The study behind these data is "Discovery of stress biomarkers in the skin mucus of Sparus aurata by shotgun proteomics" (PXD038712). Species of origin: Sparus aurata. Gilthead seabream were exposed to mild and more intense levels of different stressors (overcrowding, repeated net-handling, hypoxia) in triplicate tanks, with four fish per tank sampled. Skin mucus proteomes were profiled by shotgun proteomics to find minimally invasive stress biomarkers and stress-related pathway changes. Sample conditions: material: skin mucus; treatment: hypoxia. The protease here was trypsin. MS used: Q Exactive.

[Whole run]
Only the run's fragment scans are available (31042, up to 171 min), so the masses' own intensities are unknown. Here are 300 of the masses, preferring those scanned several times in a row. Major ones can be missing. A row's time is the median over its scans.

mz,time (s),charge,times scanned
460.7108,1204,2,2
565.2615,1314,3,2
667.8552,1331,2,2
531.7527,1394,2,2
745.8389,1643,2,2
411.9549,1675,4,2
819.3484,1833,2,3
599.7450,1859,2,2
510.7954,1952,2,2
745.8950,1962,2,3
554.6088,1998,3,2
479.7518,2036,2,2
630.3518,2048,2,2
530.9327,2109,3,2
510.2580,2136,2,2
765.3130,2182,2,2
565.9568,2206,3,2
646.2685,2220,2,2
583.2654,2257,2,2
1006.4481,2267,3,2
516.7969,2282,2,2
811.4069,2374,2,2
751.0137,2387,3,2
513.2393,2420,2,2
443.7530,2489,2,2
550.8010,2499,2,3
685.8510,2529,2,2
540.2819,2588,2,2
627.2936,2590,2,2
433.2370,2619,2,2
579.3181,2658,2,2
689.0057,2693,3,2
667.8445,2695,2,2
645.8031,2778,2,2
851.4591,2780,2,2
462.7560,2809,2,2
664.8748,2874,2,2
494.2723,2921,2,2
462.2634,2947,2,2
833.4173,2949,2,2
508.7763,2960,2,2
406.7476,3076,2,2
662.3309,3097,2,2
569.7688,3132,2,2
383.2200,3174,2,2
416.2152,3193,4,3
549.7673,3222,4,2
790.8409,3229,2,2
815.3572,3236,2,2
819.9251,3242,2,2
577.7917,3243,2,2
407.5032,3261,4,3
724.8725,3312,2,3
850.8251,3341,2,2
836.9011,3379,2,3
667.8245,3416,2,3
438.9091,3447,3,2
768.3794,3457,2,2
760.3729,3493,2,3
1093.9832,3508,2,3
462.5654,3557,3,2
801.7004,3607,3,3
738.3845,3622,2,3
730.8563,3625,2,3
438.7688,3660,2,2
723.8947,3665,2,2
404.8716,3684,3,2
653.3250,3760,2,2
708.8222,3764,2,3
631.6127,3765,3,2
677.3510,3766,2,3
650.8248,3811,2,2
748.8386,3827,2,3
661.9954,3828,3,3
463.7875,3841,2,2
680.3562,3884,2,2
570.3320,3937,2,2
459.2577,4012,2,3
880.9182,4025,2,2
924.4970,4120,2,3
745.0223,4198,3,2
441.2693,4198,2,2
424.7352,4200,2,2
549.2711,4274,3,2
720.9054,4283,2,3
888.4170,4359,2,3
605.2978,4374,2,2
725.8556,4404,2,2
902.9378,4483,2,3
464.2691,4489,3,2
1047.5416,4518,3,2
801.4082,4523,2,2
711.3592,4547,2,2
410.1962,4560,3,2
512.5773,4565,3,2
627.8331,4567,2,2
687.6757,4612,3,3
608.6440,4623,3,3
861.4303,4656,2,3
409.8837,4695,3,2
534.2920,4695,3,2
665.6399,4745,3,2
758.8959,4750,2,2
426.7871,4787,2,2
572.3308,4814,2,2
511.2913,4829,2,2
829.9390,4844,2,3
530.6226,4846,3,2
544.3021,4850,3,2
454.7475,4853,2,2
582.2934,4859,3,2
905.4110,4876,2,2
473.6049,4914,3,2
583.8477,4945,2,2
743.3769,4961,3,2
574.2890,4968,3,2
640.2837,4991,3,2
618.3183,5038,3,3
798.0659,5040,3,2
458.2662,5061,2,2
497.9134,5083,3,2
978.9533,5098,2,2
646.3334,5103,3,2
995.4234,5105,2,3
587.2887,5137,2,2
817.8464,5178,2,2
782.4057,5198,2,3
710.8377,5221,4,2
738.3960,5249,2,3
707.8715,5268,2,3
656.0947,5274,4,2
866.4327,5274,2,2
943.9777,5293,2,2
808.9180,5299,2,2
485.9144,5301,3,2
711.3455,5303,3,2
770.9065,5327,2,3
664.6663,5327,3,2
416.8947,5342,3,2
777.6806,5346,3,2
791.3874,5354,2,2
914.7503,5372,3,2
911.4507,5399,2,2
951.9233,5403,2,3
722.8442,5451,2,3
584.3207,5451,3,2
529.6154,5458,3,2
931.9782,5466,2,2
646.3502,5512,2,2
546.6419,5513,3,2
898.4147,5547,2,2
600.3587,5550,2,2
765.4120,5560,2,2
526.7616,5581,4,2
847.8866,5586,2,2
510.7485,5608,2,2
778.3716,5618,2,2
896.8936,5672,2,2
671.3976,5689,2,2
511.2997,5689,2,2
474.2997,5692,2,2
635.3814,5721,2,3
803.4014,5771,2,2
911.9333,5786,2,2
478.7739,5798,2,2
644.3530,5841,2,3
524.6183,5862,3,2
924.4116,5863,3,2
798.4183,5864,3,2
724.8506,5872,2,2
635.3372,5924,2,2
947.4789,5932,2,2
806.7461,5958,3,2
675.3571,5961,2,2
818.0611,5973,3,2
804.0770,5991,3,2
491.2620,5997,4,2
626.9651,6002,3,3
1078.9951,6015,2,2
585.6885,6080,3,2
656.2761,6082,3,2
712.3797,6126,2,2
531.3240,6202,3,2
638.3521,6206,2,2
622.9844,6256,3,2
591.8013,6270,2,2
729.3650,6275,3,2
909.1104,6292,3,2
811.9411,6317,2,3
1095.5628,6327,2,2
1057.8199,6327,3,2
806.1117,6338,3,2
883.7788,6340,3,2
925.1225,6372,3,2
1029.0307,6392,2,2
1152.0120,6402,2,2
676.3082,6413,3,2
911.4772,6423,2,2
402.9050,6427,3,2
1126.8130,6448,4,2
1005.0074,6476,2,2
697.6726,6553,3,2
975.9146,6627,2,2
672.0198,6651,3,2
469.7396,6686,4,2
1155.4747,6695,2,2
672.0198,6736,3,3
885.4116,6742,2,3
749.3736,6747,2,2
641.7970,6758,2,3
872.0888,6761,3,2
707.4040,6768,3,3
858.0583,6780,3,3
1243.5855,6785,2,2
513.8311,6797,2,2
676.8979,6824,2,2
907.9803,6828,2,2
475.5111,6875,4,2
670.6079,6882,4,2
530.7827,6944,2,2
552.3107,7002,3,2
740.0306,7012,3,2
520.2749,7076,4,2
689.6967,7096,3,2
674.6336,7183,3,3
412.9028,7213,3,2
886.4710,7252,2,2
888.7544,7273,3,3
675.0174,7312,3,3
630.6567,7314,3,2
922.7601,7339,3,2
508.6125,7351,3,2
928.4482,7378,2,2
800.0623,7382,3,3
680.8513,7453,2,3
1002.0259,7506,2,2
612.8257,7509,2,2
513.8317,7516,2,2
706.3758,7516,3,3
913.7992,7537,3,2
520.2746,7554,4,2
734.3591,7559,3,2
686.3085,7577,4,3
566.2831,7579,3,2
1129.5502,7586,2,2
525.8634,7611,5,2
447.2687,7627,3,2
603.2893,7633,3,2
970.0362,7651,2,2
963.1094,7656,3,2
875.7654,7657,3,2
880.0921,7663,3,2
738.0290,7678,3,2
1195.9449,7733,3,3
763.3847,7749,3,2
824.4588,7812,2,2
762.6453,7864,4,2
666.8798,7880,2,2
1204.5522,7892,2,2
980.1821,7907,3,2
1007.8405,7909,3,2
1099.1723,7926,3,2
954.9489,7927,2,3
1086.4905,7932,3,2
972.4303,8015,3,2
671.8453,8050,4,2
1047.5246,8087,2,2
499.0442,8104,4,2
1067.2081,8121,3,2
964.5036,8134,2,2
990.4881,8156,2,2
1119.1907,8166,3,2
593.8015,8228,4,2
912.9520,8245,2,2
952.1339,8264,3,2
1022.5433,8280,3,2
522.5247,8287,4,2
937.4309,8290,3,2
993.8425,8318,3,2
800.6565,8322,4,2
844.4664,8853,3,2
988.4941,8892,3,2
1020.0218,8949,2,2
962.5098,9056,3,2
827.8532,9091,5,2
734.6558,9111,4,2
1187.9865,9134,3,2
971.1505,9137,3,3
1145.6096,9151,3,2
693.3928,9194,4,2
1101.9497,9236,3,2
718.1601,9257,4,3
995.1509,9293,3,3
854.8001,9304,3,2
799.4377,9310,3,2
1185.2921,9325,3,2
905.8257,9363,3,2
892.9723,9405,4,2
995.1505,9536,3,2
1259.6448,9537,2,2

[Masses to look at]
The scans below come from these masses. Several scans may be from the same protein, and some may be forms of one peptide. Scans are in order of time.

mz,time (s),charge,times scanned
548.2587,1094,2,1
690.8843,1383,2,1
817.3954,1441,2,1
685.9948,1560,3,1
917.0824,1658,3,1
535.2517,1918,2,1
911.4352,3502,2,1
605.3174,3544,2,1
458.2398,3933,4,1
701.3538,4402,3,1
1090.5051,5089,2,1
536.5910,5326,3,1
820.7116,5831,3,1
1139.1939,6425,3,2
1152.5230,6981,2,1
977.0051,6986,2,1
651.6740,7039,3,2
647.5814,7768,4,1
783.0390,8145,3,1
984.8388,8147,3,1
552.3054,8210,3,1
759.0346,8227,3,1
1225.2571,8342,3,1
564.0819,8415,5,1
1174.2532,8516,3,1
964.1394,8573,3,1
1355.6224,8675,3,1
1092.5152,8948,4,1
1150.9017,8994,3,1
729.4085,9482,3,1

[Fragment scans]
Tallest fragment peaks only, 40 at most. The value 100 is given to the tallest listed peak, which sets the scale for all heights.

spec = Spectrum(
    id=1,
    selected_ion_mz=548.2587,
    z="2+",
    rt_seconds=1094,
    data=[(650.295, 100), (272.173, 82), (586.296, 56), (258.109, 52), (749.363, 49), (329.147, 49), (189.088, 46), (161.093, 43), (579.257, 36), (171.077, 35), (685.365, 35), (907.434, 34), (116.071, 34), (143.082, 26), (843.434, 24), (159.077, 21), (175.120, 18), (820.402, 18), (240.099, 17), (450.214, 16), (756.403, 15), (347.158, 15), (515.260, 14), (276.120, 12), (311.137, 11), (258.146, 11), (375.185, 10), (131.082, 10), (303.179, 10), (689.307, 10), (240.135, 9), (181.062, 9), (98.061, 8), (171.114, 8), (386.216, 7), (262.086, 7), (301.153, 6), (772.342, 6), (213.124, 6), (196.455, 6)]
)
Annotation: y5+ at 650.295 | y5-CH4SO+ at 586.296 | b3-H2O+ at 258.109 | y6+ at 749.363 | b4-H2O+ at 329.147 | b2+ at 189.088 | a2+ at 161.093 | y4+ at 579.257 | b2-H2O+ at 171.077 | y6-CH4SO+ at 685.365 | y8+ at 907.434 | y8-CH4SO+ at 843.434 | SA internal at 159.077 | y1+ at 175.120 | y7+ at 820.402 | y3+ at 450.214 | y7-CH4SO+ at 756.403 | b4+ at 347.158 | y4-CH4SO+ at 515.260 | b3+ at 276.120 | SAV internal at 258.146 | y6++ at 375.185 | SA-CO internal at 131.082 | y2+ at 303.179 | SAV-H2O internal at 240.135 | AV internal at 171.114 | y3-CH4SO+ at 386.216
Putative peptide: STSAVAEM(ox)QR
Reliability: secure
Close rivals: n/a
Protein: Protein S100-A16-like (si:ch211-105c13.3, A0A671XBP9)

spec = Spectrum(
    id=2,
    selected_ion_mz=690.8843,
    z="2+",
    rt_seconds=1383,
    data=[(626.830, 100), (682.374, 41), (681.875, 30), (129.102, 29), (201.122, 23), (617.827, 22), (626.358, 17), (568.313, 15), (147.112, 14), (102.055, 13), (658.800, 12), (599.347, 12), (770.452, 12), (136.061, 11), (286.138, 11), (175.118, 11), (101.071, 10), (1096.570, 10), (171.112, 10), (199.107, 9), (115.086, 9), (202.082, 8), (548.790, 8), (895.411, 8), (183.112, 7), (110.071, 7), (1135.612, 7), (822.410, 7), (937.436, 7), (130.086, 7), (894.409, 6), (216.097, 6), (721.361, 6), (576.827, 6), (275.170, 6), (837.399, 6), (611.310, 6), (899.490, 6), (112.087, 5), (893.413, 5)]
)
Annotation: p-NH3++ at 682.374 | p-H2O++ at 681.875 | y1-H2O+ at 129.102 | a2+ at 201.122 | b10++ at 617.827 | y10++ at 626.358 | y9-NH3++ at 568.313 | y1+ at 147.112 | a1+ at 102.055 | y6+ at 770.452 | imm Q at 101.071 | y9-NH3+ at 1135.612 | y1-NH3+ at 130.086 | y9++ at 576.827 | b7+ at 837.399 | b5+ at 611.310 | y7+ at 899.490 | imm R-NH3 at 112.087
Putative peptide: EVPREPEQLRK
Reliability: secure
Close rivals: n/a
Protein: Heterogeneous nuclear ribonucleoprotein A1b (HNRNPA1L2, A0A671X7L2)

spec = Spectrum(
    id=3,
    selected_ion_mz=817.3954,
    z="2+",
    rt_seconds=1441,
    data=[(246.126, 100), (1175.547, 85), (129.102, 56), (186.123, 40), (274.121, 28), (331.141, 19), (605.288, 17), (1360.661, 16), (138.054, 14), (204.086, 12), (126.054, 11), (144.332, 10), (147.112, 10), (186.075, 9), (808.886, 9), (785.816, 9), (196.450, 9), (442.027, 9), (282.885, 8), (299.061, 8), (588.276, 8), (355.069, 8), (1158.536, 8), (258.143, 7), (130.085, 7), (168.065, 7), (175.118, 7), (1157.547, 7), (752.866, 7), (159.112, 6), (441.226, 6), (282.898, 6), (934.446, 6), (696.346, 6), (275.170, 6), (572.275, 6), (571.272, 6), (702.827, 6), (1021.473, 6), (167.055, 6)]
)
Annotation: a2+ at 246.126 | y11+ at 1175.547 | y1-H2O+ at 129.102 | GK internal at 186.123 | b2+ at 274.121 | b3+ at 331.141 | y5+ at 605.288 | y13+ at 1360.661 | y1+ at 147.112 | p-NH3++ at 808.886 | y11++ at 588.276 | y2-NH3+ at 258.143 | y1-NH3+ at 130.085 | y11-H2O+ at 1157.547 | b4-H2O+ at 441.226 | y8+ at 934.446 | y2+ at 275.170 | b11++ at 572.275 | PGSTLD internal at 571.272 | y9+ at 1021.473
Putative peptide: C(cam)IGKPGSTLDNSEQK
Reliability: secure
Close rivals: n/a
Protein: Mitochondrial import inner membrane translocase subunit (Tim13, A0A0B4KJH9)

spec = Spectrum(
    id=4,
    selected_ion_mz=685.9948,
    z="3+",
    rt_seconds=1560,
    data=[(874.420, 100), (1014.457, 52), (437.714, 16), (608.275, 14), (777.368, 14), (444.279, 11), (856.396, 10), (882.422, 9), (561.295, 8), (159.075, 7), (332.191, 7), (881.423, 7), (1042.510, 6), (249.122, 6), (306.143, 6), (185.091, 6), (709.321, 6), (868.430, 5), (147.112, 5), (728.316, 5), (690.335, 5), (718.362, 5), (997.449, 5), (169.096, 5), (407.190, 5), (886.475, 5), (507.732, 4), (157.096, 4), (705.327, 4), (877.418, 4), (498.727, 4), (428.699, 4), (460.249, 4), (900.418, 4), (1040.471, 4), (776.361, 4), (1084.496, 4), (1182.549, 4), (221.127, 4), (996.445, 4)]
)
Annotation: y8+ at 874.420 | b10+ at 1014.457 | y8++ at 437.714 | PTHSAN internal at 608.275 | y7+ at 777.368 | y5+ at 561.295 | b2+ at 159.075 | y3+ at 332.191 | y10+ at 1042.510 | FT internal at 249.122 | b3+ at 306.143 | PS internal at 185.091 | y1+ at 147.112 | y6+ at 690.335 | PA internal at 169.096 | b4+ at 407.190 | b10++ at 507.732 | PS-CO internal at 157.096 | b10-H2O++ at 498.727 | y4+ at 460.249 | b9+ at 900.418 | b12+ at 1182.549 | FT-CO internal at 221.127 | b10-H2O+ at 996.445
Putative peptide: SAFTPTHSANPAPSETQGQK
Reliability: secure
Close rivals: n/a
Protein: Intersectin 2b (ITSN2, A0A671UZU7)

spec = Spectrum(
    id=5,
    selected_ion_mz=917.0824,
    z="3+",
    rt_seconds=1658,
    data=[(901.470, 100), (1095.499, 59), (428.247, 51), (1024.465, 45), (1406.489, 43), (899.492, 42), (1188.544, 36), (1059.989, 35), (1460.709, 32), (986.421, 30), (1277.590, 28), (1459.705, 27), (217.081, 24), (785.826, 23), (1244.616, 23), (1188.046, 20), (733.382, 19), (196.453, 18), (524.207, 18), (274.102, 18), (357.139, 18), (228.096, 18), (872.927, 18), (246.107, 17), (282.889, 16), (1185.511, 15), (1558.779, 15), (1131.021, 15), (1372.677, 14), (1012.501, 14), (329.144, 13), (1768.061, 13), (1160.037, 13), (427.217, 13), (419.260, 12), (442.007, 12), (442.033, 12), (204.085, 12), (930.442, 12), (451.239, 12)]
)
Annotation: y9+ at 901.470 | y22++ at 1095.499 | y20++ at 1024.465 | y25++ 13C at 1188.544 | y21++ at 1059.989 | y14+ 13C at 1460.709 | y14+ at 1459.705 | SE internal at 217.081 | y12+ at 1244.616 | y25++ at 1188.046 | y7+ at 733.382 | SEG internal at 274.102 | b4-H2O+ at 357.139 | b3-H2O+ at 228.096 | y17++ at 872.927 | b3+ at 246.107 | y15+ at 1558.779 | y23++ at 1131.021 | y13+ at 1372.677 | y10-NH3+ at 1012.501 | y4+ at 419.260 | y18++ at 930.442 | y9++ at 451.239
Putative peptide: SASEGGAAAGMDGEVSQSQQPAGQEGSKK
Reliability: secure
Close rivals: n/a
Protein: FERM domain-containing protein 8 (FRMD8, A0A671U5U7)

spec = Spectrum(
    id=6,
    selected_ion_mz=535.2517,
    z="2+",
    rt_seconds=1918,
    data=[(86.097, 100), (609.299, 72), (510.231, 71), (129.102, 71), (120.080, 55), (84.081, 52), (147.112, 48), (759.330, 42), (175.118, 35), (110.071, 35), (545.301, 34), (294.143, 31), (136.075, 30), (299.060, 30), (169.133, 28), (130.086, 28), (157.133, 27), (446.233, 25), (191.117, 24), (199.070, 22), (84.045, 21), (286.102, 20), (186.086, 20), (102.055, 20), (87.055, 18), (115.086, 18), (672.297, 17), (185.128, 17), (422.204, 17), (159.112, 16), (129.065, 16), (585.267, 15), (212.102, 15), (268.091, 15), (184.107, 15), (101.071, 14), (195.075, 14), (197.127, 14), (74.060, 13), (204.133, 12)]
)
Annotation: y1-H2O+ at 129.102 | imm K-NH3 at 84.081 | y1+ at 147.112 | y7+ at 759.330 | b3-NH3+ at 294.143 | imm Y at 136.075 | y1-NH3+ at 130.086 | a1+ at 87.055 | y6+ at 672.297 | y4+ at 422.204 | y5+ at 585.267 | b2+ at 212.102 | a2+ at 184.107 | b2-NH3+ at 195.075
Putative peptide: NPVSSYSGMK
Reliability: secure
Close rivals: n/a
Protein: Interferon-induced protein with tetratricopeptide repeats 1-like (LOC115590993, A0A671USZ8)

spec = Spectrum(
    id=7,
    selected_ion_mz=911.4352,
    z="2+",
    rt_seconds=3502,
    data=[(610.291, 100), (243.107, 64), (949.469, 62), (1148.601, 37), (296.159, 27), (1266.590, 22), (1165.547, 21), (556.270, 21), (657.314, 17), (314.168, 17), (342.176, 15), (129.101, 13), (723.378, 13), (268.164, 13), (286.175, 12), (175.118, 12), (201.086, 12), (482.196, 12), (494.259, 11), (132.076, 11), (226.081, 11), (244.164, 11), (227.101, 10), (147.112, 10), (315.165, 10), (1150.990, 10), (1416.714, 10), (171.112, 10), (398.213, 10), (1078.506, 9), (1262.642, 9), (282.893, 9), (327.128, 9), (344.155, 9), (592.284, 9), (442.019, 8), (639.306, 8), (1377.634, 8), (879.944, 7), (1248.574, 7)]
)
Annotation: y5+ at 610.291 | NQ internal at 243.107 | y8+ at 949.469 | b3-H2O+ at 296.159 | y11+ at 1266.590 | y10+ at 1165.547 | b5+ at 556.270 | b6+ at 657.314 | b3+ at 314.168 | y1-H2O+ at 129.101 | y6+ at 723.378 | a3+ at 286.175 | b2+ at 201.086 | EP internal at 227.101 | y1+ at 147.112 | SIN internal at 315.165 | y3+ at 398.213 | y9+ at 1078.506 | PDN internal at 327.128 | NQT internal at 344.155 | y5-H2O+ at 592.284 | b6-H2O+ at 639.306 | y12-NH3+ at 1377.634 | y11-H2O+ at 1248.574
Putative peptide: (ac)-ASINQTSEPEIPDNHK
Reliability: secure
Close rivals: n/a
Protein: AKT1 substrate 1 (proline-rich) (akt1s1, A0A671XJ86)

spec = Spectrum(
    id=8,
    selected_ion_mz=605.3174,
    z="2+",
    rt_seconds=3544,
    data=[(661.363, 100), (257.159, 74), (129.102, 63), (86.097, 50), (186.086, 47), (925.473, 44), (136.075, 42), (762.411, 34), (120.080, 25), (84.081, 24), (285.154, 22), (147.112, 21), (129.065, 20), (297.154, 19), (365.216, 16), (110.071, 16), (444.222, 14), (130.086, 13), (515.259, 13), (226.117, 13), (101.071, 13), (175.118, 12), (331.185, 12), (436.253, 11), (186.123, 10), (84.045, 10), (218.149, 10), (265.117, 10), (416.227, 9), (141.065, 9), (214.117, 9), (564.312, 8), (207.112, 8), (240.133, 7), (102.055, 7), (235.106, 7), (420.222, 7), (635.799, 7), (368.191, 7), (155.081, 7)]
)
Annotation: y7+ at 661.363 | a4+ at 257.159 | y1-H2O+ at 129.102 | b3+ at 186.086 | y9+ at 925.473 | imm Y at 136.075 | y8+ at 762.411 | imm F at 120.080 | imm K-NH3 at 84.081 | b4+ at 285.154 | y1+ at 147.112 | b2+ at 129.065 | PGAA internal at 297.154 | y3+ at 365.216 | PGAAF internal at 444.222 | y1-NH3+ at 130.086 | PGAAFA internal at 515.259 | PGA internal at 226.117 | a2+ at 101.071 | y7++ at 331.185 | y4+ at 436.253 | y2+ at 218.149 | YT internal at 265.117 | GGV internal at 214.117 | y6+ at 564.312 | PG internal at 155.081
Putative peptide: AGGVYTPGAAFAK
Reliability: secure
Close rivals: n/a
Protein: Saccharopine dehydrogenase-like oxidoreductase (SCCPDH, A0A671UW85)

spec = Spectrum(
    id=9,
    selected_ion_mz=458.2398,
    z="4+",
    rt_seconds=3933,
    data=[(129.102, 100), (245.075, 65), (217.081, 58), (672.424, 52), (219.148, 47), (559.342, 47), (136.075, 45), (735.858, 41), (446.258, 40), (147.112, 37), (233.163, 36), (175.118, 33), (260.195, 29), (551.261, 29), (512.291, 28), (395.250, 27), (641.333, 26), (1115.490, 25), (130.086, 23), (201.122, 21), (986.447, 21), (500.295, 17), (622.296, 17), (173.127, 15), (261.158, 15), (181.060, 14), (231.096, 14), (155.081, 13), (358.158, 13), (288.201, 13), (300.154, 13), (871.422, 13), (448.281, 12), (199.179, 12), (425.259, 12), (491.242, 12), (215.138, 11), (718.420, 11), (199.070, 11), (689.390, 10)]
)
Annotation: y13++ at 735.858 | a2+ at 233.163 | y1+ at 175.118 | y4+ at 512.291 | y5+ at 641.333 | y9+ at 1115.490 | y8+ at 986.447 | y10++ at 622.296 | b2+ at 261.158 | y2+ at 288.201 | y7+ at 871.422 | y3+ at 425.259
Putative peptide: IFVGGIKEDTEESHLR
Reliability: secure
Close rivals: n/a
Protein: Heterogeneous nuclear ribonucleoprotein A1b (HNRNPA1L2, A0A671X7L2)

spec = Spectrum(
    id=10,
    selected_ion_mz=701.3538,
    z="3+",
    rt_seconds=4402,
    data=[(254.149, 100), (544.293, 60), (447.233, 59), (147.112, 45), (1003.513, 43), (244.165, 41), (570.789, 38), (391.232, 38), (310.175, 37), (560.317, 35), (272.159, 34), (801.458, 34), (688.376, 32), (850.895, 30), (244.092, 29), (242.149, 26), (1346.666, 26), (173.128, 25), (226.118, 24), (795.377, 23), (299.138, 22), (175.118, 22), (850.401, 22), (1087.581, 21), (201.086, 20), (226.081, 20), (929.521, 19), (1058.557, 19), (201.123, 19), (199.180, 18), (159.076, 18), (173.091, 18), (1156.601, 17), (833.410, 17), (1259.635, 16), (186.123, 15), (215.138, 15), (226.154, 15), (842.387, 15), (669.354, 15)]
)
Annotation: b3-H2O+ at 254.149 | y3+ at 447.233 | y1+ at 147.112 | a3+ at 244.165 | y2+ at 310.175 | y4+ at 560.317 | b3+ at 272.159 | y6+ at 801.458 | y5+ at 688.376 | y14-NH3++ at 850.895 | NE internal at 244.092 | LQ internal at 242.149 | y11+ at 1346.666 | SL-CO internal at 173.128 | y13++ at 795.377 | y14-H2O++ at 850.401 | NE-H2O internal at 226.081 | y7+ at 929.521 | y8+ at 1058.557 | SL internal at 201.123 | b2+ at 159.076 | y10+ at 1259.635
Putative peptide: ASLLQNESSNEQLQIHYK
Reliability: secure
Close rivals: n/a
Protein: COP9 signalosome complex subunit 4 (COPS4, A0A671WM11)

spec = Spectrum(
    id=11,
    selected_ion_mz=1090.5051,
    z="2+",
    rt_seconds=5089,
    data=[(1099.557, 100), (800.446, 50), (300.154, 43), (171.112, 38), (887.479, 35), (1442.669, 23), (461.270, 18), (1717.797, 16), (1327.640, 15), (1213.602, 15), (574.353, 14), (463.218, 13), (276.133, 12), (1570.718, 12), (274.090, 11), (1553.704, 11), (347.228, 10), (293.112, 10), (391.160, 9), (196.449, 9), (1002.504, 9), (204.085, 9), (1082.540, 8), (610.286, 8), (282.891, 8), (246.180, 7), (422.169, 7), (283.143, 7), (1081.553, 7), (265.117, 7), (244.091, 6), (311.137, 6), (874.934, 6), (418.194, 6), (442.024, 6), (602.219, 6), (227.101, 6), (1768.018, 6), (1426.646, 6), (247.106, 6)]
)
Annotation: y10+ at 1099.557 | y7+ at 800.446 | b3+ at 300.154 | b2+ at 171.112 | y8+ at 887.479 | y13+ at 1442.669 | y4+ at 461.270 | y15+ at 1717.797 | y12+ at 1327.640 | y11+ at 1213.602 | y5+ at 574.353 | b4+ at 463.218 | FQ internal at 276.133 | y14+ at 1570.718 | y14-NH3+ at 1553.704 | y3+ at 347.228 | EY internal at 293.112 | FQD internal at 391.160 | y9+ at 1002.504 | y10-NH3+ at 1082.540 | b5+ at 610.286 | y2+ at 246.180 | YF-CO internal at 283.143 | y10-H2O+ at 1081.553 | EY-CO internal at 265.117 | QD internal at 244.091 | YF internal at 311.137 | PE internal at 227.101
Putative peptide: AVEYFQDNNPDSPELNTVK
Reliability: probable
Close rivals: n/a
Protein: Exocyst complex component 7 (EXOC7, A0A671XPM6)

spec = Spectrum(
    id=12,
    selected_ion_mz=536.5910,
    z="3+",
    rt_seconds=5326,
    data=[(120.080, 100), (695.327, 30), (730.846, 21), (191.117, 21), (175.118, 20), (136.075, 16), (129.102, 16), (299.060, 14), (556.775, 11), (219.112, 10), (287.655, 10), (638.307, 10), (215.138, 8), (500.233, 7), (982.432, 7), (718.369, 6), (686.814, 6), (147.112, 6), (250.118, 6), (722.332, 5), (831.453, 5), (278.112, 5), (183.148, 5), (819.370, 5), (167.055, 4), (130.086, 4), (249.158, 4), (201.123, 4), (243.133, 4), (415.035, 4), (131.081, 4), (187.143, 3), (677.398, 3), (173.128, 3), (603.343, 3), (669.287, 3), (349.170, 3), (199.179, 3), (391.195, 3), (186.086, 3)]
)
Annotation: imm F at 120.080 | y10++ at 695.327 | y11++ at 730.846 | a2+ at 191.117 | y1+ at 175.118 | imm Y at 136.075 | y8++ at 556.775 | b2+ at 219.112 | y4++ at 287.655 | y9++ at 638.307 | y7++ at 500.233 | y7-NH3+ at 982.432 | y10-NH3++ at 686.814 | NY-CO internal at 250.118 | y11-NH3++ at 722.332 | NY internal at 278.112 | y6-NH3+ at 819.370 | NYL internal at 391.195 | AN internal at 186.086
Putative peptide: FANYLYFDRQDR
Reliability: secure
Close rivals: n/a
Protein: Interferon-induced protein with tetratricopeptide repeats 1-like (LOC115590993, A0A671USZ8)

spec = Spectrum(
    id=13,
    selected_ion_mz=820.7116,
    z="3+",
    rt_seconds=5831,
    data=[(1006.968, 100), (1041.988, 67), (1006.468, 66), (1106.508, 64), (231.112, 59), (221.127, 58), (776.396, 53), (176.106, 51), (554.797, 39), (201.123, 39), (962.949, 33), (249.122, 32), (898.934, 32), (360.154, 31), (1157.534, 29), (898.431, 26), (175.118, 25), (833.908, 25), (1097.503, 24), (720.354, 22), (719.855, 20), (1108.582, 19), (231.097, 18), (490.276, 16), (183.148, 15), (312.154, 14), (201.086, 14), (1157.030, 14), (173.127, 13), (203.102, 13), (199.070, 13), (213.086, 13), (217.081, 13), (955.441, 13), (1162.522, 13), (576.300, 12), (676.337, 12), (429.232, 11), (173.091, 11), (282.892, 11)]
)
Annotation: y16++ 13C at 1006.968 | y17++ at 1041.988 | y16++ at 1006.468 | y18++ at 1106.508 | b2-H2O+ at 231.112 | a2+ at 221.127 | y12++ at 776.396 | y8++ at 554.797 | IS internal at 201.123 | y15++ at 962.949 | b2+ at 249.122 | y14++ 13C at 898.934 | b3-H2O+ at 360.154 | y19++ 13C at 1157.534 | y14++ at 898.431 | y1+ at 175.118 | y13++ at 833.908 | y18-H2O++ at 1097.503 | y11++ 13C at 720.354 | y11++ at 719.855 | y8+ at 1108.582 | TE internal at 231.097 | y7++ at 490.276 | EA internal at 201.086 | y19++ at 1157.030 | IS-CO internal at 173.127 | TE-CO internal at 203.102 | SE-H2O internal at 199.070 | TE-H2O internal at 213.086 | SE internal at 217.081 | y10++ at 676.337 | EA-CO internal at 173.091
Putative peptide: FTEASEEDISQDEPYLQFRR
Reliability: secure
Close rivals: n/a
Protein: FERM domain-containing protein 8 (FRMD8, A0A671U5U7)

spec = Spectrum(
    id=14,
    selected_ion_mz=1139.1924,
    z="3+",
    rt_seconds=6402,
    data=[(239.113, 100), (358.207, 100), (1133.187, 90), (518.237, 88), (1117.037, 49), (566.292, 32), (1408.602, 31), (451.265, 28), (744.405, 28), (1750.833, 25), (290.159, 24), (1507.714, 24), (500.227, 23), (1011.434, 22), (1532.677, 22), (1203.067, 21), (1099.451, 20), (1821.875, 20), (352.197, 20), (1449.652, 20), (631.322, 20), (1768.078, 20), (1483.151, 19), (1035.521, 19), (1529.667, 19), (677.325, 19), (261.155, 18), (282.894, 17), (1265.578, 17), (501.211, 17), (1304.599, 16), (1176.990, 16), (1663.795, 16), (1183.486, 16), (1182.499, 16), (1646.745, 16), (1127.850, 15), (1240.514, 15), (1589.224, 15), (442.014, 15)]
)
Annotation: none
Putative peptide: not identified

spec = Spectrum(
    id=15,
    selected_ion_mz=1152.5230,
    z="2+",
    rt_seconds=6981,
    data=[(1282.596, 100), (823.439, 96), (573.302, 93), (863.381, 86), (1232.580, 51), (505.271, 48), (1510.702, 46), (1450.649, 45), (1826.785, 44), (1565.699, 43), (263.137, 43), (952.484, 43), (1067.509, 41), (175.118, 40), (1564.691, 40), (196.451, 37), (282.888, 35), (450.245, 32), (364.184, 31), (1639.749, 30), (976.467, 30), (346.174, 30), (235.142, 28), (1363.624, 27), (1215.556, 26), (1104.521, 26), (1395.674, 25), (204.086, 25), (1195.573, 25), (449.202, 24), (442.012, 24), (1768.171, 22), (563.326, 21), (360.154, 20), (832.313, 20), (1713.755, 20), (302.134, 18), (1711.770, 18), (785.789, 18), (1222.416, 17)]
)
Annotation: y10+ at 1282.596 | y6+ at 823.439 | y12+ at 1510.702 | y7+ at 952.484 | y8+ at 1067.509 | y1+ at 175.118 | y3+ at 450.245 | y13+ at 1639.749 | y11+ at 1395.674 | y9+ at 1195.573 | b4+ at 449.202 | y4+ at 563.326 | b3-H2O+ at 360.154 | TEA internal at 302.134
Putative peptide: FTEASEEDISQDEPYLQFR
Reliability: secure
Close rivals: n/a
Protein: FERM domain-containing protein 8 (FRMD8, A0A671U5U7)

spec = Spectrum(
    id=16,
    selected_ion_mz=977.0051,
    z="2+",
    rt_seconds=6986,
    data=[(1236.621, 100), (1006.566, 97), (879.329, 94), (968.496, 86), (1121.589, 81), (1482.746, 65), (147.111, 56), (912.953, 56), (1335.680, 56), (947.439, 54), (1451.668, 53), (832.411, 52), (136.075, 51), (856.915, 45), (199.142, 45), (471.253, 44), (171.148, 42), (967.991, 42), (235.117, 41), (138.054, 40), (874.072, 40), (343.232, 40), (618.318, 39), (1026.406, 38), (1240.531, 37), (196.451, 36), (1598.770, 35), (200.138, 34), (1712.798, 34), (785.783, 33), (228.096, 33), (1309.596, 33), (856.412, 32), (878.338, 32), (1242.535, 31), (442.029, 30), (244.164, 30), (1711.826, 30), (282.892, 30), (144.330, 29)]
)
Annotation: y11+ at 1236.621 | y9+ at 1006.566 | p-NH3++ at 968.496 | y10+ at 1121.589 | y13+ at 1482.746 | y1+ at 147.111 | y16++ at 912.953 | y12+ at 1335.680 | b8+ at 947.439 | b7+ at 832.411 | y15++ 13C at 856.915 | b4+ at 471.253 | p-H2O++ at 967.991 | b5+ at 618.318 | y15++ at 856.412 | y15+ at 1711.826
Putative peptide: KLNDFVDDAAFIRDVSK
Reliability: secure
Close rivals: n/a
Protein: Alpha-1,4 glucan phosphorylase (PYGL, A0A671WEA0)

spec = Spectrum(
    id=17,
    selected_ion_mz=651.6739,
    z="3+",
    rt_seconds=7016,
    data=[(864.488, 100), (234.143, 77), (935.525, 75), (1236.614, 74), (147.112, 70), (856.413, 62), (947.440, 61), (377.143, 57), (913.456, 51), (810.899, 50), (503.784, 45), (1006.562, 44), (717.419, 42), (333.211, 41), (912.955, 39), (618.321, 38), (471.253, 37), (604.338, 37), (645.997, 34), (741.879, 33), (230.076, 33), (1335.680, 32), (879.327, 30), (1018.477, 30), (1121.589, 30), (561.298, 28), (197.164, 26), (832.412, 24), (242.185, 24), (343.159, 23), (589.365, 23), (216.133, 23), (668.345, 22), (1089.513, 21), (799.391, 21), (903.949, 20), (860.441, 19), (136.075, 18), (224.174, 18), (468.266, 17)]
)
Same neutral mass as scan 16, in a different charge state. Recurring here: that scan's b8+, y1+, y9+, y10+, y11+, y12+, y15++ and y16++.
Annotation: y7+ at 864.488 | y2+ at 234.143 | y8+ at 935.525 | y11+ at 1236.614 | y1+ at 147.112 | y15++ at 856.413 | b8+ at 947.440 | NDF internal at 377.143 | y16++ 13C at 913.456 | b14++ at 810.899 | y9++ at 503.784 | y9+ at 1006.562 | y6+ at 717.419 | y3+ at 333.211 | y16++ at 912.955 | b5+ at 618.321 | b4+ at 471.253 | y5+ at 604.338 | p-NH3+++ at 645.997 | y13++ at 741.879 | ND internal at 230.076 | y12+ at 1335.680 | b9+ at 1018.477 | y10+ at 1121.589 | y10++ at 561.298 | b7+ at 832.412 | b2+ at 242.185 | LND internal at 343.159 | y2-H2O+ at 216.133 | y12++ at 668.345 | b10+ at 1089.513 | y14++ at 799.391 | b16++ at 903.949 | b15++ at 860.441 | b2-H2O+ at 224.174 | y8++ at 468.266
Putative peptide: KLNDFVDDAAFIRDVSK
Reliability: secure
Close rivals: n/a
Protein: Alpha-1,4 glucan phosphorylase (PYGL, A0A671WEA0)

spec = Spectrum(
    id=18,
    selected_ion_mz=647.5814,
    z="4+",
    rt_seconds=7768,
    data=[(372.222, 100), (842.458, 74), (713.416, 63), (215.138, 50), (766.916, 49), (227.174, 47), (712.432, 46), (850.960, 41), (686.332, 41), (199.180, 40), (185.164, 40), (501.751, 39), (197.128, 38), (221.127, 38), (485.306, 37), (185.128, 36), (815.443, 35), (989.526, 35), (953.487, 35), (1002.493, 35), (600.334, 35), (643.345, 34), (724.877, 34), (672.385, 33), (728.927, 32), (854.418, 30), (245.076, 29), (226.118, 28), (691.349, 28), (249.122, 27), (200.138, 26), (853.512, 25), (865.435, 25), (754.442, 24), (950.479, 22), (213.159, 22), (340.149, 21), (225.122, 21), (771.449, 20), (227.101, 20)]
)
Annotation: b6+ at 686.332 | y8++ at 501.751 | b2+ at 185.128 | y8+ at 1002.493 | y11++ at 643.345 | y12++ at 724.877 | y2-H2O+ at 200.138 | y7+ at 865.435
Putative peptide: IAKEEDPENLYLAVHYLEQNAK
Reliability: probable
Close rivals: n/a
Protein: Interferon-induced protein with tetratricopeptide repeats 1-like (LOC115590993, A0A671USZ8)
Probable second peptide in the scan: VLNKLEGVTFEIDLPQK (3+, m/z 648.37): b2+ at 213.159 | y3+ at 372.222 | y4+ at 485.306 | y5+ at 600.334 | y6+ at 713.416 | b7+ at 754.442 | y7+ at 842.458 | b8+ at 853.512 | y8+ at 989.526

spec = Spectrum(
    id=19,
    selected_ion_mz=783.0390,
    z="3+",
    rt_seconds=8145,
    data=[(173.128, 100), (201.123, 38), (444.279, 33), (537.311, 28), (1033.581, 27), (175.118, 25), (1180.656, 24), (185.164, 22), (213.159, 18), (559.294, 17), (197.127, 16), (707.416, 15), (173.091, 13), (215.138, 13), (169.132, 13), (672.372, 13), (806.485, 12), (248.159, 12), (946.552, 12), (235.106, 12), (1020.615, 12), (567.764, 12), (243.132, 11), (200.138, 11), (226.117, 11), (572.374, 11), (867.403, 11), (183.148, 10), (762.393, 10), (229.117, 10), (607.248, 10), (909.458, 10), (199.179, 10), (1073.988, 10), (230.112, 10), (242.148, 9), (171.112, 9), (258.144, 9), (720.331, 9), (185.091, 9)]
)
Annotation: a2+ at 173.128 | b2+ at 201.123 | y4+ at 444.279 | y10+ at 1033.581 | y11+ at 1180.656 | PV internal at 197.127 | PV-CO internal at 169.132 | y2+ at 248.159 | y9+ at 946.552 | FS internal at 235.106 | y5+ at 572.374 | y14++ at 762.393 | DI internal at 229.117 | y19++ at 1073.988
Putative peptide: SIFDDDMDDIFSSSTVKPVTK
Reliability: probable
Close rivals: n/a
Protein: WASH complex subunit 2-like (washc2c, A0A671YUX0)

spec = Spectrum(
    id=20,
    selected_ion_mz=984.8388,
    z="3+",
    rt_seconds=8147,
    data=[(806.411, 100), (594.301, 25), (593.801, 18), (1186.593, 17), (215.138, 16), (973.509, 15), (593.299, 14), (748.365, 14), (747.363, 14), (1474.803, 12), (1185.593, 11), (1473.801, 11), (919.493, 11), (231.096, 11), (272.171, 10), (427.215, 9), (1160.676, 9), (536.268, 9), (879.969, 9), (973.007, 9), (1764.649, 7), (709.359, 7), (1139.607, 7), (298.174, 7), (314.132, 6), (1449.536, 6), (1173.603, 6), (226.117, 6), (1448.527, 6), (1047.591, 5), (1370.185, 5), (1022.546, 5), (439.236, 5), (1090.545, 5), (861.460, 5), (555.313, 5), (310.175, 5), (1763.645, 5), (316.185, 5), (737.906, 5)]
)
Annotation: y7+ at 806.411 | y5-H2O+ at 594.301 | b2+ at 215.138 | y17++ 13C at 973.509 | y13+ 13C at 1474.803 | y13+ at 1473.801 | y8+ at 919.493 | TE internal at 231.096 | y2+ at 272.171 | b4-H2O+ at 427.215 | y10+ at 1160.676 | y16++ at 879.969 | y17++ at 973.007 | y6+ at 709.359 | b3-H2O+ at 298.174 | PTD internal at 314.132 | y9+ at 1047.591 | y18++ at 1022.546 | PTDLK internal at 555.313 | b3+ at 316.185
Putative peptide: TITEYATEVWGVEPTDLKIPPPNEPR
Reliability: probable
Close rivals: n/a
Protein: Alpha-1,4 glucan phosphorylase (PYGL, A0A671WEA0)

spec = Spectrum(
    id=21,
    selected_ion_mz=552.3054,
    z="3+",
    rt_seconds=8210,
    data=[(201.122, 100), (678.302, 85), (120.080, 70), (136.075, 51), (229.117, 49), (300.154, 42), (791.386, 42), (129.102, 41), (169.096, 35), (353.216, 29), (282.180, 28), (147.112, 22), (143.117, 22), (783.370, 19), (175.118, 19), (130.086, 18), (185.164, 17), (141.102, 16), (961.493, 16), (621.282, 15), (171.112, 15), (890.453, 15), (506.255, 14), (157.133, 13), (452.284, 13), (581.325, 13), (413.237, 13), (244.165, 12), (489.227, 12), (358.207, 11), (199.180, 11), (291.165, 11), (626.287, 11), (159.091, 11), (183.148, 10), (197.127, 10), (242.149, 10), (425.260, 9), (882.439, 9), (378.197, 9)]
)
Annotation: a2+ at 201.122 | y7+ at 678.302 | b2+ at 229.117 | b3+ at 300.154 | y8+ at 791.386 | y1-H2O+ at 129.102 | PA internal at 169.096 | ALPA internal at 353.216 | ALP internal at 282.180 | y1+ at 147.112 | AV-CO internal at 143.117 | y1-NH3+ at 130.086 | PA-CO internal at 141.102 | y10+ at 961.493 | y6+ at 621.282 | AV internal at 171.112 | y9+ at 890.453 | y5+ at 506.255 | PAIAV internal at 452.284 | b6+ at 581.325 | b4+ at 413.237 | y5-NH3+ at 489.227 | y3+ at 291.165 | y4+ at 378.197
Putative peptide: DLALPAIAVIGDQSSGK
Reliability: secure
Close rivals: n/a
Protein: Interferon-induced GTP-binding protein Mx (Mx3, C0L0J3)

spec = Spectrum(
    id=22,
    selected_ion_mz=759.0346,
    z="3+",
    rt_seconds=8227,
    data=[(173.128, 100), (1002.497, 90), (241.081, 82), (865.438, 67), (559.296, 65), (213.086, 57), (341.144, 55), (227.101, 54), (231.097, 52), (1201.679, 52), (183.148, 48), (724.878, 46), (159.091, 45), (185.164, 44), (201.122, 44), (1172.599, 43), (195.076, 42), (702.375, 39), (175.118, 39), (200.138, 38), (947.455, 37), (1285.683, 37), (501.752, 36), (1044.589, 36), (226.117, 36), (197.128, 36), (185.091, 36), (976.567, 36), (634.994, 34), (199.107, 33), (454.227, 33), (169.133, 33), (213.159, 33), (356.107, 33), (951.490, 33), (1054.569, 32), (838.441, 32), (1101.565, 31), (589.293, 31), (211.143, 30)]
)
Against scan 18, the neutral mass is about 312.21 Da lighter. Shared peaks include scan 18's y7+, y8+, y8++ and y12++.
Annotation: y8+ at 1002.497 | b2-H2O+ at 241.081 | y7+ at 865.438 | PEN internal at 341.144 | a2+ at 231.097 | y12++ at 724.878 | y2-NH3+ at 201.122 | y10+ at 1172.599 | y6+ at 702.375 | y2-H2O+ at 200.138 | y11+ at 1285.683 | y8++ at 501.752 | PENL internal at 454.227 | b3-H2O+ at 356.107 | y16++ at 951.490 | y14++ at 838.441 | y9+ at 1101.565 | y5+ at 589.293
Putative peptide: EEDPENLYLAVHYLEQNAK
Reliability: secure
Close rivals: n/a
Protein: Interferon-induced protein with tetratricopeptide repeats 1-like (LOC115590993, A0A671USZ8)

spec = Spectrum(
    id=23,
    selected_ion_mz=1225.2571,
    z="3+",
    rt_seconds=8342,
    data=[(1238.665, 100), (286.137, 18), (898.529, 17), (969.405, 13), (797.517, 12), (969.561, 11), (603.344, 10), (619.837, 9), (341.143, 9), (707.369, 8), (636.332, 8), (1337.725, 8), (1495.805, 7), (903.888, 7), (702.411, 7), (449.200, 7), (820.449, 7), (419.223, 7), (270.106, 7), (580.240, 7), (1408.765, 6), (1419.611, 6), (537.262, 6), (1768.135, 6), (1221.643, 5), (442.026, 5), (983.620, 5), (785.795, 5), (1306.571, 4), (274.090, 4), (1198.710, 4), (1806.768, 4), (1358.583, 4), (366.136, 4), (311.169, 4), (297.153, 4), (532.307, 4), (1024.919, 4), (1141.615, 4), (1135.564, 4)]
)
Annotation: y13+ at 1238.665 | b3+ at 286.137 | y9+ at 898.529 | b17++ at 969.405 | y10+ at 969.561 | y6+ at 603.344 | y13++ at 619.837 | PGDA internal at 341.143 | y14+ at 1337.725 | y16+ at 1495.805 | b16++ at 903.888 | y7+ at 702.411 | b4+ at 449.200 | y4+ at 419.223 | PGD internal at 270.106 | b5+ at 580.240 | y15+ at 1408.765 | b13+ at 1419.611 | PGDAPV internal at 537.262 | y13-NH3+ at 1221.643 | b16+ at 1806.768 | y5+ at 532.307 | b19-NH3++ at 1024.919 | y12+ at 1141.615
Putative peptide: DVAYMGNDKPDVNC(cam)LNMAGLSAVPGDAPVVAINASK
Reliability: probable
Close rivals: n/a
Protein: N-acylneuraminate cytidylyltransferase (CMAS, A0A671VEP5)

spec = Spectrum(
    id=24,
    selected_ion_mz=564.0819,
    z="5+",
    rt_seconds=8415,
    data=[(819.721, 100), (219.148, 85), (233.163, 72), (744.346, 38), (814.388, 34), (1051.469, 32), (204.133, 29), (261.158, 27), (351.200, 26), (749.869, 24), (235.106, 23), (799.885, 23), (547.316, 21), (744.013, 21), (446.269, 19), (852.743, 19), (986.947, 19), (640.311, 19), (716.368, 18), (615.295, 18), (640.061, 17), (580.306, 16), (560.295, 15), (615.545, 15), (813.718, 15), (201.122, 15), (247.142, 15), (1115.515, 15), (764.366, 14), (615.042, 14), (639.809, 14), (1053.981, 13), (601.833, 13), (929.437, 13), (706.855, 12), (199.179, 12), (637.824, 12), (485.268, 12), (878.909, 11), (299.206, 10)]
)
Annotation: y21+++ at 819.721 | FV-CO internal at 219.148 | a2+ at 233.163 | y18+++ 13C at 744.346 | y13++ at 814.388 | y17++ at 1051.469 | y2+ at 204.133 | b2+ at 261.158 | y3+ at 351.200 | y12++ at 749.869 | y18+++ at 744.013 | y22+++ at 852.743 | y16++ at 986.947 | y5+ at 580.306 | FV internal at 247.142 | y18++ at 1115.515 | y15++ at 929.437 | y10++ at 637.824 | y14++ at 878.909 | GIK internal at 299.206
Putative peptide: IFVGGIKEDTEESHLRDYFTQFGK
Reliability: secure
Close rivals: n/a
Protein: Heterogeneous nuclear ribonucleoprotein A1b (HNRNPA1L2, A0A671X7L2)

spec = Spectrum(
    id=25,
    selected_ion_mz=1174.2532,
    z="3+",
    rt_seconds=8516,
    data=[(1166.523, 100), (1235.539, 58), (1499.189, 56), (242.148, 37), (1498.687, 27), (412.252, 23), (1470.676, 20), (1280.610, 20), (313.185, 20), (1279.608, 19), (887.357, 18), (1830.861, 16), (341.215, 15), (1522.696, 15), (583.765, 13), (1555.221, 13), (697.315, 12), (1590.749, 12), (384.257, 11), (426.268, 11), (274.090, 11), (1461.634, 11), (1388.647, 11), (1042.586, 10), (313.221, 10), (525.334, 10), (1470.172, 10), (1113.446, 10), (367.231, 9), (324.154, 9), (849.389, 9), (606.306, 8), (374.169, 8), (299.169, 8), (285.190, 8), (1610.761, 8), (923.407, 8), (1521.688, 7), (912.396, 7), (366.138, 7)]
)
Annotation: y10+ at 1166.523 | y26++ 13C at 1499.189 | b3+ at 242.148 | y26++ at 1498.687 | b5+ at 412.252 | y25++ 13C at 1470.676 | y22++ at 1280.610 | y11+ at 1279.608 | b4+ at 341.215 | y13+ at 1522.696 | y10++ at 583.765 | y27++ at 1555.221 | y28++ at 1590.749 | a5+ at 384.257 | y24++ at 1388.647 | a4+ at 313.221 | b6+ at 525.334 | y25++ at 1470.172 | y7+ at 849.389 | y5+ at 606.306
Putative peptide: GALVALGYTDGLEQRPDEIGWLPGYNETTQEK
Reliability: probable
Close rivals: n/a
Protein: Phosphatidylinositol 3-kinase regulatory subunit alpha (PIK3R1, A0A671WK11)
Probable second peptide in the scan: IEEEEQEPEPPEPFEYIDE (2+, m/z 1174.50): b7+ at 887.357 | y7+ at 912.396 | b9+ at 1113.446 | y10+ at 1235.539 | y12+ at 1461.634

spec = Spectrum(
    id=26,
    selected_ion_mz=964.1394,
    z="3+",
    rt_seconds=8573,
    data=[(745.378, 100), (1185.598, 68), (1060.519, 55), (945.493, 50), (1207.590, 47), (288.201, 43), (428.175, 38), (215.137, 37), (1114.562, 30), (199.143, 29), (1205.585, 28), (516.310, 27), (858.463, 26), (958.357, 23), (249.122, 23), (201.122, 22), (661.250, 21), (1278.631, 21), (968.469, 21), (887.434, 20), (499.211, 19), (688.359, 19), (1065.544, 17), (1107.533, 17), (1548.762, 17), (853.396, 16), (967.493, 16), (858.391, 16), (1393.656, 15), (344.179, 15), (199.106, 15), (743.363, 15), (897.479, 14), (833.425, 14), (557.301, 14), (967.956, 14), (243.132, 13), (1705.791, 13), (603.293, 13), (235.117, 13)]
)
Annotation: y7+ at 745.378 | b11+ at 1185.598 | y10+ at 1060.519 | y9+ at 945.493 | y11+ at 1207.590 | PTND internal at 428.175 | TL internal at 215.137 | b10+ at 1114.562 | y4+ at 516.310 | y8+ at 858.463 | SL internal at 201.122 | y12+ at 1278.631 | PTNDA internal at 499.211 | y6+ at 688.359 | y16++ at 853.396 | b9+ at 967.493 | y13+ at 1393.656 | PT internal at 199.106 | LE internal at 243.132 | y16+ at 1705.791
Putative peptide: LGQPGHYTLFAPTNDAFDSLGGDVLER
Reliability: probable
Close rivals: n/a
Protein: Periostin (POSTN, A0A671VA35)

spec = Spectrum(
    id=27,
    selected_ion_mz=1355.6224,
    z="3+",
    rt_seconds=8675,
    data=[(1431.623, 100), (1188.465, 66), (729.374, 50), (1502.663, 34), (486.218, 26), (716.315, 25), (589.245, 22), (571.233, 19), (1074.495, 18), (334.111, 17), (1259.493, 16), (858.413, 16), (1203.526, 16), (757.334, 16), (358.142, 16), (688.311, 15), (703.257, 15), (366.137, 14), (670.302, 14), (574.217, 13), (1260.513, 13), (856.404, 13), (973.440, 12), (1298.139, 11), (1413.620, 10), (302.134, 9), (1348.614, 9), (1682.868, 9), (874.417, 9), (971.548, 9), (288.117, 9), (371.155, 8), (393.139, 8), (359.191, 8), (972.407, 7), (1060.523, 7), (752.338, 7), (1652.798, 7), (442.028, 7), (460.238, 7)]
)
Annotation: none
Putative peptide: no peptide assigned

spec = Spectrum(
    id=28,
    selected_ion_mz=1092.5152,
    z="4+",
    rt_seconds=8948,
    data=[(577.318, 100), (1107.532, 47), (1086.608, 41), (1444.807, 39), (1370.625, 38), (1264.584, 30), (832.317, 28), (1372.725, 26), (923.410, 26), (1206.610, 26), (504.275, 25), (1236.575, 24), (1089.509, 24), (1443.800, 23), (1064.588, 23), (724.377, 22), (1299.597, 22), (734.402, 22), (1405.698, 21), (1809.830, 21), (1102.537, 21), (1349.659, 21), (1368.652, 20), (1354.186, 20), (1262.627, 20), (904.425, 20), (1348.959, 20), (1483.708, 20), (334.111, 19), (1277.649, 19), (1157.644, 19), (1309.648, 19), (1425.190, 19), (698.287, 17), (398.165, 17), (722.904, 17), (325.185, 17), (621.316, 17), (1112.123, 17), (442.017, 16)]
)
Annotation: y10+ at 1107.532 | b8+ at 923.410 | y11+ at 1206.610 | y7+ at 734.402 | y14+ at 1405.698 | y12+ at 1277.649 | y6+ at 621.316
Putative peptide: EADFFAELTQPANDWNMALPSELEQNGAAVNMQLTNSTAK
Reliability: uncertain
Close rivals: n/a
Protein: ADP-ribosylation factor GTPase-activating protein 2 (ARFGAP2, A0A671XEL3), if the peptide is right

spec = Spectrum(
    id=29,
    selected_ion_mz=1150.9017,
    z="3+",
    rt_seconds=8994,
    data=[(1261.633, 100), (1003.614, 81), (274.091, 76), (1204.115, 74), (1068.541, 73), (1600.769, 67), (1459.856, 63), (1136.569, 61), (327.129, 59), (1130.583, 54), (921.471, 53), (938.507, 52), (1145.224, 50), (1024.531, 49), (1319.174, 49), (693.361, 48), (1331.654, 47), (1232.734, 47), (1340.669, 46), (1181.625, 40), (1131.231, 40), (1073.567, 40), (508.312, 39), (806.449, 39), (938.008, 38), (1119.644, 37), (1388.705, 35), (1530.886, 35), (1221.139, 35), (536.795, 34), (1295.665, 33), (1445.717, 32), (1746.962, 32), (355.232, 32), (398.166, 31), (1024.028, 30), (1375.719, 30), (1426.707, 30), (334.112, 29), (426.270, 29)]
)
Annotation: y22++ at 1261.633 | y21++ at 1204.115 | PND internal at 327.129 | y20++ at 1130.583 | y16++ 13C at 938.507 | p-NH3+++ at 1145.224 | y18++ 13C at 1024.531 | y23-NH3++ at 1331.654 | y19++ at 1073.567 | y16++ at 938.008 | y9++ at 536.795 | b4+ at 398.166 | y18++ at 1024.028
Putative peptide: APNDFNLR(cit)DFNVGDYIQAVLDRNLAENISR
Reliability: outside chance
Close rivals: n/a
Protein: Alpha-1,4 glucan phosphorylase (PYGL, A0A671WEA0), if the peptide is right

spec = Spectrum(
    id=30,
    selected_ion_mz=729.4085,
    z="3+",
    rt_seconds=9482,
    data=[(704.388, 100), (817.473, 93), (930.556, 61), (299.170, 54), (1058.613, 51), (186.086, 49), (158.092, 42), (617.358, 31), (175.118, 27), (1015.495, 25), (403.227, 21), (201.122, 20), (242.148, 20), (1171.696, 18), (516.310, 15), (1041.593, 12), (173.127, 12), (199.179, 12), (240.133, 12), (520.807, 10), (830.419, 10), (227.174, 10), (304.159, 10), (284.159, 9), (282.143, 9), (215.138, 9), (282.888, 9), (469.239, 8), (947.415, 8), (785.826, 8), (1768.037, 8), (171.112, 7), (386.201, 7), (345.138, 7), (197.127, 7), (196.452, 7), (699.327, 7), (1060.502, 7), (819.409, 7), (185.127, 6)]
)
Annotation: y6+ at 704.388 | y7+ at 817.473 | y8+ at 930.556 | b3+ at 299.170 | y9+ at 1058.613 | b2+ at 186.086 | a2+ at 158.092 | y5+ at 617.358 | y1+ at 175.118 | b10+ at 1015.495 | y3+ at 403.227 | IS internal at 201.122 | LQ internal at 242.148 | y10+ at 1171.696 | y4+ at 516.310 | y9-NH3+ at 1041.593 | IS-CO internal at 173.127 | LI-CO internal at 199.179 | y9-H2O++ at 520.807 | b8+ at 830.419 | LI internal at 227.174 | y2+ at 304.159 | b3-NH3+ at 282.143 | TL internal at 215.138 | b5-H2O+ at 469.239 | b4+ at 386.201 | TEN internal at 345.138 | TL-H2O internal at 197.127 | AI internal at 185.127
Putative peptide: NAISTLTENALQLISTLVER
Reliability: secure
Close rivals: n/a
Protein: Argininosuccinate lyase (ASL, A0A671W5Y1)

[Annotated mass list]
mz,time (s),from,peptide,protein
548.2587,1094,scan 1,STSAVAEM(ox)QR,si:ch211-105c13.3
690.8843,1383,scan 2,EVPREPEQLRK,HNRNPA1L2
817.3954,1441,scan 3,C(cam)IGKPGSTLDNSEQK,Tim13
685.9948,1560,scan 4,SAFTPTHSANPAPSETQGQK,ITSN2
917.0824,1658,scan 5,SASEGGAAAGMDGEVSQSQQPAGQEGSKK,FRMD8
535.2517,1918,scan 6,NPVSSYSGMK,Interferon-induced protein with tetratricopeptide repeats 1-like (A0A671USZ8)
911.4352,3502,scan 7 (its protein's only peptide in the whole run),(ac)-ASINQTSEPEIPDNHK,akt1s1 (rests on one peptide)
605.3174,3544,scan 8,AGGVYTPGAAFAK,SCCPDH
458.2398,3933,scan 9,IFVGGIKEDTEESHLR,HNRNPA1L2
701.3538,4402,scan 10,ASLLQNESSNEQLQIHYK,COPS4
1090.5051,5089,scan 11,AVEYFQDNNPDSPELNTVK,EXOC7
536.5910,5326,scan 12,FANYLYFDRQDR,Interferon-induced protein with tetratricopeptide repeats 1-like (A0A671USZ8)
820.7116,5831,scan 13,FTEASEEDISQDEPYLQFRR,FRMD8
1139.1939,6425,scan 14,not assigned,-
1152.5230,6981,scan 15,FTEASEEDISQDEPYLQFR,FRMD8
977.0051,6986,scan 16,KLNDFVDDAAFIRDVSK,PYGL
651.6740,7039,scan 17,KLNDFVDDAAFIRDVSK,PYGL
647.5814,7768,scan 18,IAKEEDPENLYLAVHYLEQNAK,Interferon-induced protein with tetratricopeptide repeats 1-like (A0A671USZ8)
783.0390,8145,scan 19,SIFDDDMDDIFSSSTVKPVTK,washc2c
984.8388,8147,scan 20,TITEYATEVWGVEPTDLKIPPPNEPR,PYGL
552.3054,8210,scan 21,DLALPAIAVIGDQSSGK,Mx3
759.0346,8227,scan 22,EEDPENLYLAVHYLEQNAK,Interferon-induced protein with tetratricopeptide repeats 1-like (A0A671USZ8)
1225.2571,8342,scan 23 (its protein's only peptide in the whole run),DVAYMGNDKPDVNC(cam)LNMAGLSAVPGDAPVVAINASK,CMAS (rests on one peptide)
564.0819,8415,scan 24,IFVGGIKEDTEESHLRDYFTQFGK,HNRNPA1L2
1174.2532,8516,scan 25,GALVALGYTDGLEQRPDEIGWLPGYNETTQEK,PIK3R1
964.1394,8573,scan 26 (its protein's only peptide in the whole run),LGQPGHYTLFAPTNDAFDSLGGDVLER,POSTN (rests on one peptide)
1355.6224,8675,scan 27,not assigned,-
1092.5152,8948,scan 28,EADFFAELTQPANDWNMALPSELEQNGAAVNMQLTNSTAK (uncertain),"ARFGAP2, if the peptide is right"
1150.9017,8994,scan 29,APNDFNLR(cit)DFNVGDYIQAVLDRNLAENISR (only a guess),"PYGL, if the peptide is right"
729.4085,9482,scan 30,NAISTLTENALQLISTLVER,ASL

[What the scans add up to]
- Scans 2, 9 and 24: 3 peptides of Heterogeneous nuclear ribonucleoprotein A1b (HNRNPA1L2, A0A671X7L2). These scans cover residues 4-14 and 106-129 of its 344 residues.
- Scans 5, 13 and 15: 3 peptides of FERM domain-containing protein 8 (FRMD8, A0A671U5U7). These scans cover residues 110-129 and 375-403 of its 472 residues.
- Scans 6, 12, 18 and 22: 4 peptides of Interferon-induced protein with tetratricopeptide repeats 1-like (LOC115590993, A0A671USZ8). These scans cover residues 204-225, 246-255 and 374-385 of its 436 residues.
- Scans 16, 17 and 20: 2 peptides of Alpha-1,4 glucan phosphorylase (PYGL, A0A671WEA0). These scans cover residues 519-535 and 815-840 of its 853 residues. Scan 29 may belong here too.